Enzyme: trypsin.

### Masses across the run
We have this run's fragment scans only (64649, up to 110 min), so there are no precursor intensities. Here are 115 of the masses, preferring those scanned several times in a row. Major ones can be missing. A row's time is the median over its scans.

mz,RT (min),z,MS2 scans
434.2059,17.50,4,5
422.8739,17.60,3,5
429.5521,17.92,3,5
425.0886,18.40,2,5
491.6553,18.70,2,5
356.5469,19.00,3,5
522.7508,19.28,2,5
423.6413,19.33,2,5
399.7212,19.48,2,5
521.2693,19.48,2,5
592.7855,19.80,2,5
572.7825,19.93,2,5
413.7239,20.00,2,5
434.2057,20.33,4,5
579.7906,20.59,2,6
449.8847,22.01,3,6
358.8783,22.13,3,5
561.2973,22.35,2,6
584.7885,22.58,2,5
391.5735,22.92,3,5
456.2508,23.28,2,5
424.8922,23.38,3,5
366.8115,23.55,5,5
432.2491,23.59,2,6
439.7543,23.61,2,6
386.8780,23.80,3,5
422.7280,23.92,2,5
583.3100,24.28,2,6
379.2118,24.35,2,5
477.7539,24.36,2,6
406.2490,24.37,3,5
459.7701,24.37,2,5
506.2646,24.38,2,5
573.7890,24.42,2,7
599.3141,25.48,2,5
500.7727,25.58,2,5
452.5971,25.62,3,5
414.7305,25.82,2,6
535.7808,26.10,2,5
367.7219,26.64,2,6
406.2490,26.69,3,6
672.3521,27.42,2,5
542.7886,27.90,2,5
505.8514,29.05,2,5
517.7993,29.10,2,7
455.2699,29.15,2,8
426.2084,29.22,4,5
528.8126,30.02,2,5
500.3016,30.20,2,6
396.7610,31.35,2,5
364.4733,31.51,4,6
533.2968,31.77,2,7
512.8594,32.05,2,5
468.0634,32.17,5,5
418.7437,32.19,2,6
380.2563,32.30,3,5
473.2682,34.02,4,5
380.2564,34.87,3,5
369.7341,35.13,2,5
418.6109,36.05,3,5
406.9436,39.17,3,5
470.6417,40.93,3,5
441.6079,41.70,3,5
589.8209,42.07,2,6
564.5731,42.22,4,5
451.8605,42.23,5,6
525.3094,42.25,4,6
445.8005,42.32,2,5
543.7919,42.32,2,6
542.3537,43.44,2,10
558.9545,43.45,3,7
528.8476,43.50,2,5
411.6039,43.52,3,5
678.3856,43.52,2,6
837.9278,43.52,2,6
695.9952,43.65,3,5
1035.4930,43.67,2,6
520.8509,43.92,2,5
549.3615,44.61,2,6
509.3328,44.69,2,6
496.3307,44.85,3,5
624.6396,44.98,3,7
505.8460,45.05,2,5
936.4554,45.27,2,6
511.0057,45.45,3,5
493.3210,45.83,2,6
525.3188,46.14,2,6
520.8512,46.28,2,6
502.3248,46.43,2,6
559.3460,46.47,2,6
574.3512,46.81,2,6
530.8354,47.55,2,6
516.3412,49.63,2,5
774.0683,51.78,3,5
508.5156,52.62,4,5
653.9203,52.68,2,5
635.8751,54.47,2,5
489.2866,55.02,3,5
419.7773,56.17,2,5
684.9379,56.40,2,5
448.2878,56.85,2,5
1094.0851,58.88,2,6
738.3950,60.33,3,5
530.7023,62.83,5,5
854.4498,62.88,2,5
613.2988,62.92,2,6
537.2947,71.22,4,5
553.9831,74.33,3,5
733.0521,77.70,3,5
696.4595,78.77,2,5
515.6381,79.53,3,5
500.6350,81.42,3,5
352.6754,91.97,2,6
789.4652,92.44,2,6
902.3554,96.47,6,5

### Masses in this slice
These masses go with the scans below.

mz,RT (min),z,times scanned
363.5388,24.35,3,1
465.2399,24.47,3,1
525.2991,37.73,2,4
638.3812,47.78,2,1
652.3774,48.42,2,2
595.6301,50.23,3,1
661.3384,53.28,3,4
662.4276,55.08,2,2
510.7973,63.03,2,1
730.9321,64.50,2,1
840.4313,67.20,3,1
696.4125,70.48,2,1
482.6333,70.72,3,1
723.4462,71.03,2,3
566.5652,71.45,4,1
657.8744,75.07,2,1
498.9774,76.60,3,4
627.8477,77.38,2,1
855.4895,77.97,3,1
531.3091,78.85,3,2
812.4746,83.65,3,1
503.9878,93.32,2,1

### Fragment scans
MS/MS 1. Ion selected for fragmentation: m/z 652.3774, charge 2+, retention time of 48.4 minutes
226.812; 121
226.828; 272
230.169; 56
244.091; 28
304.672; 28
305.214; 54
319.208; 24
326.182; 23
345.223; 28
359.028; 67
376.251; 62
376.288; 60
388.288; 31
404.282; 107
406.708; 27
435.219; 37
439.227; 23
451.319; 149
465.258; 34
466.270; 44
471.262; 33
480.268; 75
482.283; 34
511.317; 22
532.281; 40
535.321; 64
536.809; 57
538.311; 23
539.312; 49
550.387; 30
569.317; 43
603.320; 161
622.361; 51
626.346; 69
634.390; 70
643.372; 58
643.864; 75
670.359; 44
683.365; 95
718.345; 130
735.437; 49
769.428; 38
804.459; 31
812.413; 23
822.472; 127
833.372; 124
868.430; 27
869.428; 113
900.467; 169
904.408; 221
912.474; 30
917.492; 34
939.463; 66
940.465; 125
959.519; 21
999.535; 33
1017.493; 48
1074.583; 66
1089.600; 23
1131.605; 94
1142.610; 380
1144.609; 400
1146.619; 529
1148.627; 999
Likeliest peptide: (tmtpro)-VMVTSHLGR
ID confidence: 0.99
Assignments: [(900.467, "y8"), (822.472, "b5"), (404.282, "b1"), (643.864, "precursor-17^2+"), (480.268, "b6^2+"), (634.390, "b3"), (535.321, "b2"), (376.288, "a1"), (643.372, "precursor-18^2+"), (536.809, "b7^2+"), (305.214, "cleaved tag"), (735.437, "b4"), (670.359, "y6"), (569.317, "y5"), (769.428, "y7"), (465.258, "y4-17"), (482.283, "y4"), (471.262, "b6-18^2+"), (804.459, "b5-18"), (345.223, "y3"), (959.519, "b6")]

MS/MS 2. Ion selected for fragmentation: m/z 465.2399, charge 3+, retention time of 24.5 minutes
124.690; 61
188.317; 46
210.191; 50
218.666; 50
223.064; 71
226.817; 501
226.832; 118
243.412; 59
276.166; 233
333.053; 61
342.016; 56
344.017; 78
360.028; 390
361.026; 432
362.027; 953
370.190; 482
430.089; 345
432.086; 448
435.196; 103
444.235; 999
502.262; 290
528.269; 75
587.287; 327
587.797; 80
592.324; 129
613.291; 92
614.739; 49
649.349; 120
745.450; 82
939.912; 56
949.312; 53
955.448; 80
Likeliest peptide: no reliable match

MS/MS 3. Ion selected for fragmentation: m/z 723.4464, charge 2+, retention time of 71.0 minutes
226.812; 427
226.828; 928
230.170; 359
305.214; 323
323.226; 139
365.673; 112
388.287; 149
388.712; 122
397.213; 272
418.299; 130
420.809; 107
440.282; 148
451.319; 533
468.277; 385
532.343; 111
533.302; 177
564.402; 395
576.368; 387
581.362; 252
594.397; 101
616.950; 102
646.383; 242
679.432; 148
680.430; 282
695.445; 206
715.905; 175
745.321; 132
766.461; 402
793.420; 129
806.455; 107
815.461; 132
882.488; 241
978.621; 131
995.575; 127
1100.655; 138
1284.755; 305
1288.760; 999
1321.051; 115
Likeliest peptide: (tmtpro)-YLVSDLK(tmtpro)
ID confidence: 0.95
Assignments: [(451.319, "y1"), (766.461, "y4"), (564.402, "y2"), (468.277, "b1"), (305.214, "cleaved tag"), (680.430, "b3"), (581.362, "b2"), (882.488, "b5"), (679.432, "y3"), (440.282, "a1"), (978.621, "y6"), (995.575, "b6")]

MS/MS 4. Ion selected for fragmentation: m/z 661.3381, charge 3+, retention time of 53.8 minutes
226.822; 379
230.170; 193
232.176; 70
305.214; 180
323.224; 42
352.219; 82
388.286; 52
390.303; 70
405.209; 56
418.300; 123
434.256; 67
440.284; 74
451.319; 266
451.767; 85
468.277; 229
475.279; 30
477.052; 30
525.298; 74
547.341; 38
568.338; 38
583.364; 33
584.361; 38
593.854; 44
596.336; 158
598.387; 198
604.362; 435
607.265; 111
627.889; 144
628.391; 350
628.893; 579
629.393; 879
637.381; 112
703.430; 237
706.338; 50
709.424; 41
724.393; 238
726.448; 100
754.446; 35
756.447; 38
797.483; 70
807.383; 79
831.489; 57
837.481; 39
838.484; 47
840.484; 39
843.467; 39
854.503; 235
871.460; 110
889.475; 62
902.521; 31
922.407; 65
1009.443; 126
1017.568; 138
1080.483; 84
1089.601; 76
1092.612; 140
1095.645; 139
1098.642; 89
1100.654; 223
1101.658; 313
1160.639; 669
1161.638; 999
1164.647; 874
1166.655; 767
Likeliest peptide: (tmtpro)-ELGVQAASDTVSDTER
ID confidence: 0.90
Assignments: [(604.362, "b3"), (703.430, "b4"), (305.214, "cleaved tag"), (1009.443, "y9"), (607.265, "y5"), (1080.483, "y10"), (807.383, "y7"), (434.256, "b1"), (922.407, "y8"), (831.489, "b5"), (405.209, "y3"), (706.338, "y6"), (547.341, "b2"), (902.521, "b6")]

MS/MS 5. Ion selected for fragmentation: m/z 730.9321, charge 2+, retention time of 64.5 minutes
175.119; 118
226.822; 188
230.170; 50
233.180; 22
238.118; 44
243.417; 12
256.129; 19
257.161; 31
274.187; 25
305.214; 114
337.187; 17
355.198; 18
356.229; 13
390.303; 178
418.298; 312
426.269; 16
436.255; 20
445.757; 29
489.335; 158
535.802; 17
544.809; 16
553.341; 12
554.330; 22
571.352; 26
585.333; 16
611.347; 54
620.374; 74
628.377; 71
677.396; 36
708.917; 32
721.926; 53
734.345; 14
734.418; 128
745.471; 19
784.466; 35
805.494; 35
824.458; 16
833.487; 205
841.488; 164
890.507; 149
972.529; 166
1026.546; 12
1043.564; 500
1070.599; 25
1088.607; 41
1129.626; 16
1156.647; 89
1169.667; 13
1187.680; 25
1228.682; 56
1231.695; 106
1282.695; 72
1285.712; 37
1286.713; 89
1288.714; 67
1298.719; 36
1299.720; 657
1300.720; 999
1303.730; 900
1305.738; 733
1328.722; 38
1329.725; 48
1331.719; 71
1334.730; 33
Likeliest peptide: (tmtpro)-IAMGGVGPTVVR
ID confidence: 0.99
Assignments: [(1043.564, "y11"), (418.298, "b1"), (833.487, "b6"), (390.303, "a1"), (972.529, "y10"), (841.488, "y9"), (489.335, "b2"), (890.507, "b7"), (734.418, "b5"), (175.119, "y1"), (305.214, "cleaved tag"), (620.374, "b3"), (628.377, "y6"), (611.347, "y6-17"), (721.926, "precursor-18^2+"), (238.118, "int. GPT-18"), (1088.607, "b9"), (677.396, "b4"), (805.494, "a6"), (784.466, "y8"), (257.161, "y2-17"), (571.352, "y5"), (1070.599, "b9-18"), (274.187, "y2"), (1187.680, "b10"), (554.330, "y5-17"), (256.129, "int. GPT"), (355.198, "int. VGPT"), (824.458, "y9-17"), (356.229, "y3-17"), (1169.667, "b10-18"), (553.341, "y5-18"), (1026.546, "y11-17")]

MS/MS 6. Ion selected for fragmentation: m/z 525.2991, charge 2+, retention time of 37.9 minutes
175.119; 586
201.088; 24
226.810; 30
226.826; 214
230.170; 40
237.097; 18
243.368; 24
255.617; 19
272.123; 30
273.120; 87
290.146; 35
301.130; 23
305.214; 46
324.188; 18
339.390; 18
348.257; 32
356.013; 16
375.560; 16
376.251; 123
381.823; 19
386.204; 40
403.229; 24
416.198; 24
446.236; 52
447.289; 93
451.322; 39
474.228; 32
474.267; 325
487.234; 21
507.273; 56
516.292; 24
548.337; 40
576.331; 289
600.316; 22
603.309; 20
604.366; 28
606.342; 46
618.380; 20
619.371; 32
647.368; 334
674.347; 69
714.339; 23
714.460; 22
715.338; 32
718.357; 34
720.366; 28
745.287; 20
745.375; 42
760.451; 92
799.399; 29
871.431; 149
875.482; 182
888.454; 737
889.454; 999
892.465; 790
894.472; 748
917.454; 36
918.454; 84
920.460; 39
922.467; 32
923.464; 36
Likeliest peptide: (tmtpro)-AAEALDR
ID confidence: 0.99
Assignments: [(175.119, "y1"), (647.368, "b4"), (474.267, "y4"), (576.331, "b3"), (875.482, "b6"), (376.251, "b1"), (447.289, "b2"), (760.451, "b5"), (273.120, "y2-17"), (674.347, "y6"), (305.214, "cleaved tag"), (548.337, "a3"), (386.204, "y3-17"), (290.146, "y2"), (619.371, "a4"), (348.257, "a1"), (272.123, "int. AEA"), (403.229, "y3"), (516.292, "precursor-18^2+"), (603.309, "y5")]

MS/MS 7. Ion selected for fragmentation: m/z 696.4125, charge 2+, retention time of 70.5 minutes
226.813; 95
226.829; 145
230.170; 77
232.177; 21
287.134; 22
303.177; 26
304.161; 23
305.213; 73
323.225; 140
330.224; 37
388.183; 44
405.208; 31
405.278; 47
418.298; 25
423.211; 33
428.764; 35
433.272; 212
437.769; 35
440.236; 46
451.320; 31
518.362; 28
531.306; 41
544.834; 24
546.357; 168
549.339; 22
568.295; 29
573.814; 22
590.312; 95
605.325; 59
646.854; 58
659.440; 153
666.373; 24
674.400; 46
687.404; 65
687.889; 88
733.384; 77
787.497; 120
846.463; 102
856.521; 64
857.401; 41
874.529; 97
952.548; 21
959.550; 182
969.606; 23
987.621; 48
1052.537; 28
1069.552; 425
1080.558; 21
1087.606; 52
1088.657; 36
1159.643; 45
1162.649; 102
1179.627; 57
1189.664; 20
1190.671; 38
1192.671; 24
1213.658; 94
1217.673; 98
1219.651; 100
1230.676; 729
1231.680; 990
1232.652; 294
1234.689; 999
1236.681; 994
Likeliest peptide: (tmtpro)-QLLQSLTER
ID confidence: 0.99
Assignments: [(433.272, "b1"), (959.550, "y8"), (546.357, "b2"), (659.440, "b3"), (787.497, "b4"), (846.463, "y7"), (874.529, "b5"), (733.384, "y6"), (305.213, "cleaved tag"), (687.404, "precursor-18^2+"), (856.521, "b5-18"), (605.325, "y5"), (987.621, "b6"), (405.278, "a1"), (388.183, "y3-17"), (1088.657, "b7"), (405.208, "y3"), (518.362, "a2"), (969.606, "b6-18"), (304.161, "y2"), (287.134, "y2-17")]

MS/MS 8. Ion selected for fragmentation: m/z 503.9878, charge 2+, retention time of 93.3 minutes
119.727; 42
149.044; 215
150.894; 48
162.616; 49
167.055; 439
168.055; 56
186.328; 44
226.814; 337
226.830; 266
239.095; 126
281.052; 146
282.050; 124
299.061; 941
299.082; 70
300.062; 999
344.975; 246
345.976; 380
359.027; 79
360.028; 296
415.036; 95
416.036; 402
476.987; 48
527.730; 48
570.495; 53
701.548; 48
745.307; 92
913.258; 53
Likeliest peptide: no reliable match

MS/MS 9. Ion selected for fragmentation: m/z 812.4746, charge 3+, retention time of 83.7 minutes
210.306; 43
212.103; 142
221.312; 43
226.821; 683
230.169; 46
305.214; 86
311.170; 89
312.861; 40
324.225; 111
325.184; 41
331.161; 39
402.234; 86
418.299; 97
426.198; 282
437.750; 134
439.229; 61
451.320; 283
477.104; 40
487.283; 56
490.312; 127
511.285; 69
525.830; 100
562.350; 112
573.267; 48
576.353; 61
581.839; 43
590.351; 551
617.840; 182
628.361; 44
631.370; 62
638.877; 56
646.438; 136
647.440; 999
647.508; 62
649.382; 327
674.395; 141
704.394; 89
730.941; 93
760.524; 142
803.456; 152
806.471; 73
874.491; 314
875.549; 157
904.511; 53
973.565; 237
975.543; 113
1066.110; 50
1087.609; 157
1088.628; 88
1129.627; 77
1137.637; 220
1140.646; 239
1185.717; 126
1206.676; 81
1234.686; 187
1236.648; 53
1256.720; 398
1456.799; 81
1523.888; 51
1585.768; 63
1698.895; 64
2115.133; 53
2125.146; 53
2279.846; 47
Likeliest peptide: (tmtpro)-K(tmtpro)NQAEPAIASLSTLLDR
ID confidence: 0.99
Assignments: [(590.351, "b5^2+"), (1256.720, "y12"), (426.198, "int. QAEP"), (674.395, "b7^2+"), (490.312, "b3^2+"), (975.543, "y9"), (525.830, "b4^2+"), (730.941, "b8^2+"), (704.394, "y6"), (1088.628, "y10"), (305.214, "cleaved tag"), (1456.799, "y14"), (806.471, "precursor-18^3+"), (1698.895, "y16"), (638.877, "b6^2+"), (904.511, "y8"), (581.839, "b5-17^2+")]

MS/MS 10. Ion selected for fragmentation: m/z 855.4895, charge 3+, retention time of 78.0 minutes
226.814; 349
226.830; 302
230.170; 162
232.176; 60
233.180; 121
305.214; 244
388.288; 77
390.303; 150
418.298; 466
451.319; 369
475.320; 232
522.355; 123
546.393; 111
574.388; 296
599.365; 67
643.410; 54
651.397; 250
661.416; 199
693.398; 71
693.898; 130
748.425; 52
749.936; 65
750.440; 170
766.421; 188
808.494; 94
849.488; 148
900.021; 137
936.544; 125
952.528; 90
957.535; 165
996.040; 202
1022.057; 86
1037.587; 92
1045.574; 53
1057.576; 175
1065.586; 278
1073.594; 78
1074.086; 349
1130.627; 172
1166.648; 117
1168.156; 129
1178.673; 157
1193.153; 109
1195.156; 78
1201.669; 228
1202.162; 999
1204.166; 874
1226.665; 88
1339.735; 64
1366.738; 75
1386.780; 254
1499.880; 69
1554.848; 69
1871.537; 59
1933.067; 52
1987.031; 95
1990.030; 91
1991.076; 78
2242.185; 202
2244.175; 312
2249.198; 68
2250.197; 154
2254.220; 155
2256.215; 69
Likeliest peptide: (tmtpro)-IGVSFQELGMK(tmtpro)DEAK(tmtpro)
ID confidence: 0.99
Assignments: [(418.298, "b1"), (451.319, "y1"), (1074.086, "y14^2+"), (574.388, "b3"), (1065.586, "b7"), (1386.780, "y7"), (651.397, "y3"), (305.214, "cleaved tag"), (475.320, "b2"), (996.040, "y12^2+"), (661.416, "b4"), (766.421, "y4"), (1057.576, "b14^2+"), (750.440, "y8^2+"), (957.535, "b12^2+"), (1178.673, "b8"), (390.303, "a1"), (849.488, "precursor-18^3+"), (900.021, "b11^2+"), (693.898, "y7^2+"), (936.544, "b6"), (522.355, "y2"), (546.393, "a3"), (808.494, "b5"), (1037.587, "a7"), (952.528, "y11^2+"), (1022.057, "b13^2+"), (1991.076, "y12"), (1366.738, "b10"), (1499.880, "y8"), (643.410, "b4-18"), (1045.574, "y13^2+")]

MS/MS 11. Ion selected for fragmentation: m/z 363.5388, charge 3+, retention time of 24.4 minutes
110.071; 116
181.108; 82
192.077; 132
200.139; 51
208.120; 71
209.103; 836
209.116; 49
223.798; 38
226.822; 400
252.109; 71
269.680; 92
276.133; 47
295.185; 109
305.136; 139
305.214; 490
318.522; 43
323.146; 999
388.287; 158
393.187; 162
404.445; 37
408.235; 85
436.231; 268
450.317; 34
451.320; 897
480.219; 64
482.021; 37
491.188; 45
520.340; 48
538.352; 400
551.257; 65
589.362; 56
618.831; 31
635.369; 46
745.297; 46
Likeliest peptide: AHNLDSK(tmtpro)
ID confidence: 0.98
Assignments: [(323.146, "b3"), (451.320, "y1"), (209.103, "b2"), (305.214, "cleaved tag"), (538.352, "y2"), (436.231, "b4"), (305.136, "b3-18"), (110.071, "immonium H"), (269.680, "y2^2+"), (408.235, "a4"), (181.108, "a2"), (252.109, "int. HN"), (551.257, "b5"), (480.219, "int. HNLD"), (520.340, "y2-18"), (276.133, "b5^2+"), (635.369, "y3-18")]

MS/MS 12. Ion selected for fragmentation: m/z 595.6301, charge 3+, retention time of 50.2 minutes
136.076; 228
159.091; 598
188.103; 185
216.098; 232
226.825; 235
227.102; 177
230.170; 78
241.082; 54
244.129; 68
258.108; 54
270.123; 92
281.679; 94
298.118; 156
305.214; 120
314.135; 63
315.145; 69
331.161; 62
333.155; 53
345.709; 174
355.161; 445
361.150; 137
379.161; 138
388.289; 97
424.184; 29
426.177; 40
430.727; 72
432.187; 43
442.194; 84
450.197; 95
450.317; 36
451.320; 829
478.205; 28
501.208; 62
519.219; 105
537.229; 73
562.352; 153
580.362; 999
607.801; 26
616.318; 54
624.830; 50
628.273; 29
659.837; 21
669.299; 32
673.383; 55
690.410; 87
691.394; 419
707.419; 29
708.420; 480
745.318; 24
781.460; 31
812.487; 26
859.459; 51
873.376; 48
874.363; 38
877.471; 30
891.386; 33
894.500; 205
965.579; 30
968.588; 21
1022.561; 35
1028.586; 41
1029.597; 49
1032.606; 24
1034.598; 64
Likeliest peptide: NTYASPEQWQEK(tmtpro)
ID confidence: 0.99
Assignments: [(580.362, "y2"), (451.320, "y1"), (159.091, "immonium W"), (708.420, "y3"), (355.161, "int. PEQ"), (691.394, "y3-17"), (216.098, "b2"), (136.076, "immonium Y"), (894.500, "y4"), (188.103, "a2"), (227.102, "int. PE"), (345.709, "y3-18^2+"), (562.352, "y2-18"), (379.161, "b3"), (361.150, "b3-18"), (305.214, "cleaved tag"), (519.219, "b5-18"), (450.197, "b4"), (281.679, "y2-18^2+"), (690.410, "y3-18"), (442.194, "int. SPEQ"), (537.229, "b5"), (315.145, "int. QW"), (314.135, "int. SPE"), (616.318, "y7-17^2+"), (258.108, "int. EQ"), (624.830, "y7^2+"), (873.376, "b8-18"), (432.187, "b4-18"), (874.363, "b8-17"), (1022.561, "y5"), (891.386, "b8"), (669.299, "int. PEQWQ"), (877.471, "y4-17"), (745.318, "b7-18"), (659.837, "y8-17^2+")]

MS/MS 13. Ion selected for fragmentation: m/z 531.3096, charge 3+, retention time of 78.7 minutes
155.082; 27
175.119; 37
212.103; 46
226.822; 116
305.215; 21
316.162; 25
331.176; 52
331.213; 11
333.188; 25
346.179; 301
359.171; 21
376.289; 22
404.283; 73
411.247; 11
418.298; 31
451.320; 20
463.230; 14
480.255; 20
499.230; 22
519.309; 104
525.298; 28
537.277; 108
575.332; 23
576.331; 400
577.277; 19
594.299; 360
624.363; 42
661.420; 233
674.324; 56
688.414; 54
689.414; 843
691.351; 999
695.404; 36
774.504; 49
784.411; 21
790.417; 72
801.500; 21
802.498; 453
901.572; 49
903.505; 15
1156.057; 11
Likeliest peptide: (tmtpro)-VDGILVPGGFGTR
ID confidence: 0.99
Assignments: [(691.351, "y7"), (689.414, "b4"), (802.498, "b5"), (576.331, "b3"), (594.299, "y6"), (346.179, "y7^2+"), (661.420, "a4"), (537.277, "y5"), (519.309, "b2"), (404.283, "b1"), (790.417, "y8"), (674.324, "y7-17"), (774.504, "a5"), (901.572, "b6"), (212.103, "int. PGG"), (175.119, "y1"), (155.082, "int. PG"), (316.162, "y3-17"), (333.188, "y3"), (376.289, "a1"), (305.215, "cleaved tag"), (359.171, "int. PGGF"), (480.255, "y4"), (577.277, "y6-17"), (903.505, "y9"), (463.230, "y4-17")]

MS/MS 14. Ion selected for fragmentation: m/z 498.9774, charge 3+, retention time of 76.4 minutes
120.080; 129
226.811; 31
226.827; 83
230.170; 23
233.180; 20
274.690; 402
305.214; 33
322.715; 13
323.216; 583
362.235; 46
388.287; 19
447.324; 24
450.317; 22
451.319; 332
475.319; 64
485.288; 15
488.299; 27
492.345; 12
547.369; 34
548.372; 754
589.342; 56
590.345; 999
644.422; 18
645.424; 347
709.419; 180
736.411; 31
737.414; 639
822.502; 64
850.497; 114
Likeliest peptide: (tmtpro)-GLDFIPPK(tmtpro)
ID confidence: 0.99
Assignments: [(590.345, "b3"), (548.372, "y2"), (737.414, "b4"), (323.216, "y3^2+"), (274.690, "y2^2+"), (645.424, "y3"), (451.319, "y1"), (709.419, "a4"), (120.080, "immonium F"), (850.497, "b5"), (822.502, "a5"), (475.319, "b2"), (362.235, "b1"), (305.214, "cleaved tag"), (447.324, "a2")]

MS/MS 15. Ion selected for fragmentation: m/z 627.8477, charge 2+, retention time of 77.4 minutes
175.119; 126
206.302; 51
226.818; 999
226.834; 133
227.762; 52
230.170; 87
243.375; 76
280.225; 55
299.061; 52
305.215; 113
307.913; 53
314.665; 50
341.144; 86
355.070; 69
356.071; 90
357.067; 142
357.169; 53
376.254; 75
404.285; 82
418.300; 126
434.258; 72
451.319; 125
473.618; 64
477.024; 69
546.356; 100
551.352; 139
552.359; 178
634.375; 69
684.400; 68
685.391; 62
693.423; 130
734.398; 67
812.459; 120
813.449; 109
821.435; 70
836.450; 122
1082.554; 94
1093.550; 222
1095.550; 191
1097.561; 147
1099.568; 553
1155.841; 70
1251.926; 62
Likeliest peptide: (tmtpro)-ESLMALMR
ID confidence: 0.80
Assignments: [(175.119, "y1"), (836.450, "b5"), (305.215, "cleaved tag"), (434.258, "b1"), (821.435, "y7"), (634.375, "b3"), (734.398, "y6")]

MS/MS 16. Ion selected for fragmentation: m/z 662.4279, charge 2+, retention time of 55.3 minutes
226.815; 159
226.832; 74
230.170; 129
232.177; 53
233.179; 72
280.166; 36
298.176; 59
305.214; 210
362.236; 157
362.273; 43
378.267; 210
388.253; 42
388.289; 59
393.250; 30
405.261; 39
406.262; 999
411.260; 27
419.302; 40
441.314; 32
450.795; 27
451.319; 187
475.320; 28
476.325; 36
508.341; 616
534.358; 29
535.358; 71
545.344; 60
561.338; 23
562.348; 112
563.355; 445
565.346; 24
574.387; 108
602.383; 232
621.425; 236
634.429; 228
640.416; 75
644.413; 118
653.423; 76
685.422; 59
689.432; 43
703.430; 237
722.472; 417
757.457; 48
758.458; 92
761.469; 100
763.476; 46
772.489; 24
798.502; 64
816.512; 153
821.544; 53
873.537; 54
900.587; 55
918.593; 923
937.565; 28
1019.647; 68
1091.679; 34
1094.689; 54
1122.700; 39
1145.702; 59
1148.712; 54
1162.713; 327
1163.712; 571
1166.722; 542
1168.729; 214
Likeliest peptide: (tmtpro)-TPVTIGK(tmtpro)
ID confidence: 0.99
Assignments: [(406.262, "b1"), (918.593, "y6"), (508.341, "y2"), (722.472, "y4"), (703.430, "b4"), (621.425, "y3"), (602.383, "b3"), (305.214, "cleaved tag"), (378.267, "a1"), (451.319, "y1"), (816.512, "b5"), (574.387, "a3"), (653.423, "precursor-18^2+"), (798.502, "b5-18"), (298.176, "int. PVT"), (685.422, "b4-18"), (900.587, "y6-18"), (873.537, "b6"), (821.544, "y5"), (280.166, "int. PVT-18"), (475.320, "a2"), (411.260, "int. PVTI"), (450.795, "y6-18^2+")]

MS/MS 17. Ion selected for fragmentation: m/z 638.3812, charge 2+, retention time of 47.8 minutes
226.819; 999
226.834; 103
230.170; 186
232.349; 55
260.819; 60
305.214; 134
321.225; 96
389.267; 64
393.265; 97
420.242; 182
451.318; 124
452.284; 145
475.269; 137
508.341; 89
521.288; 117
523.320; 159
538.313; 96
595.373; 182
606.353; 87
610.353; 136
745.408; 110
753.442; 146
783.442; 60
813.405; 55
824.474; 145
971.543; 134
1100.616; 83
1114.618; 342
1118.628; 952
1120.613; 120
Likeliest peptide: (tmtpro)-FASASGK(tmtpro)
ID confidence: 0.99
Assignments: [(595.373, "y3"), (523.320, "b2"), (753.442, "y5"), (452.284, "b1"), (824.474, "y6"), (610.353, "b3"), (305.214, "cleaved tag"), (451.318, "y1"), (508.341, "y2")]

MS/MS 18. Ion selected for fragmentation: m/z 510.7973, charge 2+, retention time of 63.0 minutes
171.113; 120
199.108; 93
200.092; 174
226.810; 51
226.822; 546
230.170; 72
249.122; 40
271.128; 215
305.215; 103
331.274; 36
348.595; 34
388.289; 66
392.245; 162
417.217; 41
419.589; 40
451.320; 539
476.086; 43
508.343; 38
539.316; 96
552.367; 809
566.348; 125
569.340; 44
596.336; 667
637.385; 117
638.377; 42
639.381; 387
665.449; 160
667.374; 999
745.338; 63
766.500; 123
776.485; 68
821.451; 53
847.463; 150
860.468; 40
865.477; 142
Likeliest peptide: unassigned
Some peaks fit a peptide that may have been co-isolated: (tmtpro)-SFGAPTITK(tmtpro) (3+), giving y1 451.320, b2 539.316, y2 552.367, b3 596.336, y3 665.449, b4 667.374, y4 766.500, b6 865.477

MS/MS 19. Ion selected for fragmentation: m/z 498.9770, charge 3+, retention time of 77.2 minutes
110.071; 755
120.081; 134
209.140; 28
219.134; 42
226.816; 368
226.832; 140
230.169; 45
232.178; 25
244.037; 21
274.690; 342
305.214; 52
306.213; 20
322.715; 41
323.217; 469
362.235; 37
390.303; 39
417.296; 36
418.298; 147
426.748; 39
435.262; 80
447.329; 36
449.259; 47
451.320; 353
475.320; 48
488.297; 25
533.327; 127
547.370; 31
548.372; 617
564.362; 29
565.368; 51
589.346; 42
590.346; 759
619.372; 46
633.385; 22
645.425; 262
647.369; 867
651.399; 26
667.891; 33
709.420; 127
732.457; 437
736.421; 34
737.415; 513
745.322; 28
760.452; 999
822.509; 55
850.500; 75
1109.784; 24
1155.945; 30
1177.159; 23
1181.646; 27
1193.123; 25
Same precursor as scan 14. Shared peaks include that scan's b3, b4, b5, y1, y2, y2^2+, y3 and y3^2+.
Likeliest peptide: (tmtpro)-GLDFIPPK(tmtpro)
ID confidence: 0.99
Assignments: [(590.346, "b3"), (548.372, "y2"), (737.415, "b4"), (323.217, "y3^2+"), (451.320, "y1"), (274.690, "y2^2+"), (645.425, "y3"), (120.081, "immonium F"), (709.420, "a4"), (850.500, "b5"), (822.509, "a5"), (305.214, "cleaved tag"), (475.320, "b2"), (362.235, "b1"), (447.329, "a2")]

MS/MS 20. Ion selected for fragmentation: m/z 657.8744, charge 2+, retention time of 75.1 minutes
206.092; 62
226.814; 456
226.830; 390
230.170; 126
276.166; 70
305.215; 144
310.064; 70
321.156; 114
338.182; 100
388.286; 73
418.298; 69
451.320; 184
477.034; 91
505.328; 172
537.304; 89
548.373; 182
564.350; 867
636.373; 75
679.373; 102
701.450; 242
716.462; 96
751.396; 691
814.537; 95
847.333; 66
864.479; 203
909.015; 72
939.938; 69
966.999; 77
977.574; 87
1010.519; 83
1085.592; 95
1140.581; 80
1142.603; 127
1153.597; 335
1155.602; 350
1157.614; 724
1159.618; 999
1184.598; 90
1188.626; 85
Likeliest peptide: (tmtpro)-TMVDILYR
ID confidence: 0.99
Assignments: [(564.350, "y4"), (751.396, "b4"), (864.479, "b5"), (305.215, "cleaved tag"), (321.156, "y2-17"), (679.373, "y5"), (338.182, "y2"), (537.304, "b2"), (977.574, "b6"), (636.373, "b3")]

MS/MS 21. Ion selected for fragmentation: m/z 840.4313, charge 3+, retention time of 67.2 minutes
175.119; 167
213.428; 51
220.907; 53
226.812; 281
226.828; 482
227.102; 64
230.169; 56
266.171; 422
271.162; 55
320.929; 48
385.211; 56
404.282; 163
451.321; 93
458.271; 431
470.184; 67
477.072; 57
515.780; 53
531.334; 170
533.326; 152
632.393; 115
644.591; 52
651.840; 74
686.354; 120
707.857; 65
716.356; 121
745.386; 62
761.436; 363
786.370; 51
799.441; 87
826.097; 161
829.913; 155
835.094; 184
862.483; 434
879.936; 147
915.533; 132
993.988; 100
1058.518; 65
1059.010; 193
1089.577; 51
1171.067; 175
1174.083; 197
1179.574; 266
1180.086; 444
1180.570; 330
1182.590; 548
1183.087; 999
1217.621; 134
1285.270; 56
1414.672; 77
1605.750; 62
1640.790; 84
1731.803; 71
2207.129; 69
Likeliest peptide: (tmtpro)-VEVETPEENTGDVIGDLSRR
ID confidence: 0.99
Assignments: [(862.483, "b5"), (458.271, "y8^2+"), (266.171, "y4^2+"), (761.436, "b4"), (531.334, "y4"), (175.119, "y1"), (404.282, "b1"), (533.326, "b2"), (879.936, "y16^2+"), (1217.621, "b8"), (915.533, "y8"), (716.356, "y13^2+"), (686.354, "y6-17"), (632.393, "b3"), (993.988, "y18^2+"), (799.441, "y7-17"), (1640.790, "y15-17"), (651.840, "y12^2+"), (470.184, "int. PEEN"), (1058.518, "y19^2+"), (227.102, "int. PE"), (515.780, "y9^2+")]

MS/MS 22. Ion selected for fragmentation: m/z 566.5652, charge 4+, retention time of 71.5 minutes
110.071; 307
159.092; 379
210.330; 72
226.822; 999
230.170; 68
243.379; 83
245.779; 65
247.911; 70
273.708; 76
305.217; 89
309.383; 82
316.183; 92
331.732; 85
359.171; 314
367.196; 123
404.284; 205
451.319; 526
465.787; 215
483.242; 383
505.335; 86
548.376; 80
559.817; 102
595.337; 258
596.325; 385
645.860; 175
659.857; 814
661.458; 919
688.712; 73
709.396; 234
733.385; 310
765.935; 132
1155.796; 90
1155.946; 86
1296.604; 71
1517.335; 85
Likeliest peptide: (tmtpro)-RILQDMGAEVIHLGHNR
ID confidence: 0.99
Assignments: [(659.857, "b9^2+"), (596.325, "y5"), (483.242, "y4"), (733.385, "y6"), (110.071, "immonium H"), (595.337, "b8^2+"), (709.396, "b10^2+"), (465.787, "b5^2+"), (765.935, "b11^2+"), (367.196, "y6^2+"), (559.817, "b7^2+"), (305.217, "cleaved tag")]

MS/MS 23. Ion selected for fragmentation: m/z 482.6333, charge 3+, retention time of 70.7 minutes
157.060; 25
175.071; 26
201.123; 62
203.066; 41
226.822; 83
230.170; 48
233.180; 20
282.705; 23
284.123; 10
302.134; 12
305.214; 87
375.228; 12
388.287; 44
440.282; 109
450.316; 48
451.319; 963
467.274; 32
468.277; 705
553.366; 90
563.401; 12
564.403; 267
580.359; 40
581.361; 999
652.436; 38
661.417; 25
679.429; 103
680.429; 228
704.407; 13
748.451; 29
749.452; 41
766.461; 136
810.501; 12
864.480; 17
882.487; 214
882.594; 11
The same neutral mass as scan 3, at another charge and at about the same time. Shared peaks include that scan's b1, b2, b3, b5, y1, y2, y3 and y4.
Likeliest peptide: (tmtpro)-YLVSDLK(tmtpro)
ID confidence: 0.95
Assignments: [(581.361, "b2"), (451.319, "y1"), (468.277, "b1"), (564.403, "y2"), (680.429, "b3"), (882.487, "b5"), (766.461, "y4"), (440.282, "a1"), (679.429, "y3"), (553.366, "a2"), (305.214, "cleaved tag"), (203.066, "int. SD"), (749.452, "b4-18"), (652.436, "a3"), (748.451, "y4-18"), (175.071, "int. SD-28"), (661.417, "y3-18"), (282.705, "y2^2+"), (864.480, "b5-18"), (302.134, "int. VSD"), (284.123, "int. VSD-18")]

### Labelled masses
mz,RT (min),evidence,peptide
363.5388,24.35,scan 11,AHNLDSK(tmtpro)
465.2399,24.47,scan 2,not assigned
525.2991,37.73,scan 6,(tmtpro)-AAEALDR
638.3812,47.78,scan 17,(tmtpro)-FASASGK(tmtpro)
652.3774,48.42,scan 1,(tmtpro)-VMVTSHLGR
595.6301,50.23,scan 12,NTYASPEQWQEK(tmtpro)
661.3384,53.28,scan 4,(tmtpro)-ELGVQAASDTVSDTER
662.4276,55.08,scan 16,(tmtpro)-TPVTIGK(tmtpro)
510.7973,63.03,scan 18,not assigned
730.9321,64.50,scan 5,(tmtpro)-IAMGGVGPTVVR
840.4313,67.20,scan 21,(tmtpro)-VEVETPEENTGDVIGDLSRR
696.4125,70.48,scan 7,(tmtpro)-QLLQSLTER
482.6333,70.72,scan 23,(tmtpro)-YLVSDLK(tmtpro)
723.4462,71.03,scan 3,(tmtpro)-YLVSDLK(tmtpro)
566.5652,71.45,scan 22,(tmtpro)-RILQDMGAEVIHLGHNR
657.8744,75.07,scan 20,(tmtpro)-TMVDILYR
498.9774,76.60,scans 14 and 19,(tmtpro)-GLDFIPPK(tmtpro)
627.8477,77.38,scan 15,(tmtpro)-ESLMALMR (uncertain)
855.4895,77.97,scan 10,(tmtpro)-IGVSFQELGMK(tmtpro)DEAK(tmtpro)
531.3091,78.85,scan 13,(tmtpro)-VDGILVPGGFGTR
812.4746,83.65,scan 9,(tmtpro)-K(tmtpro)NQAEPAIASLSTLLDR
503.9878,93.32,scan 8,not assigned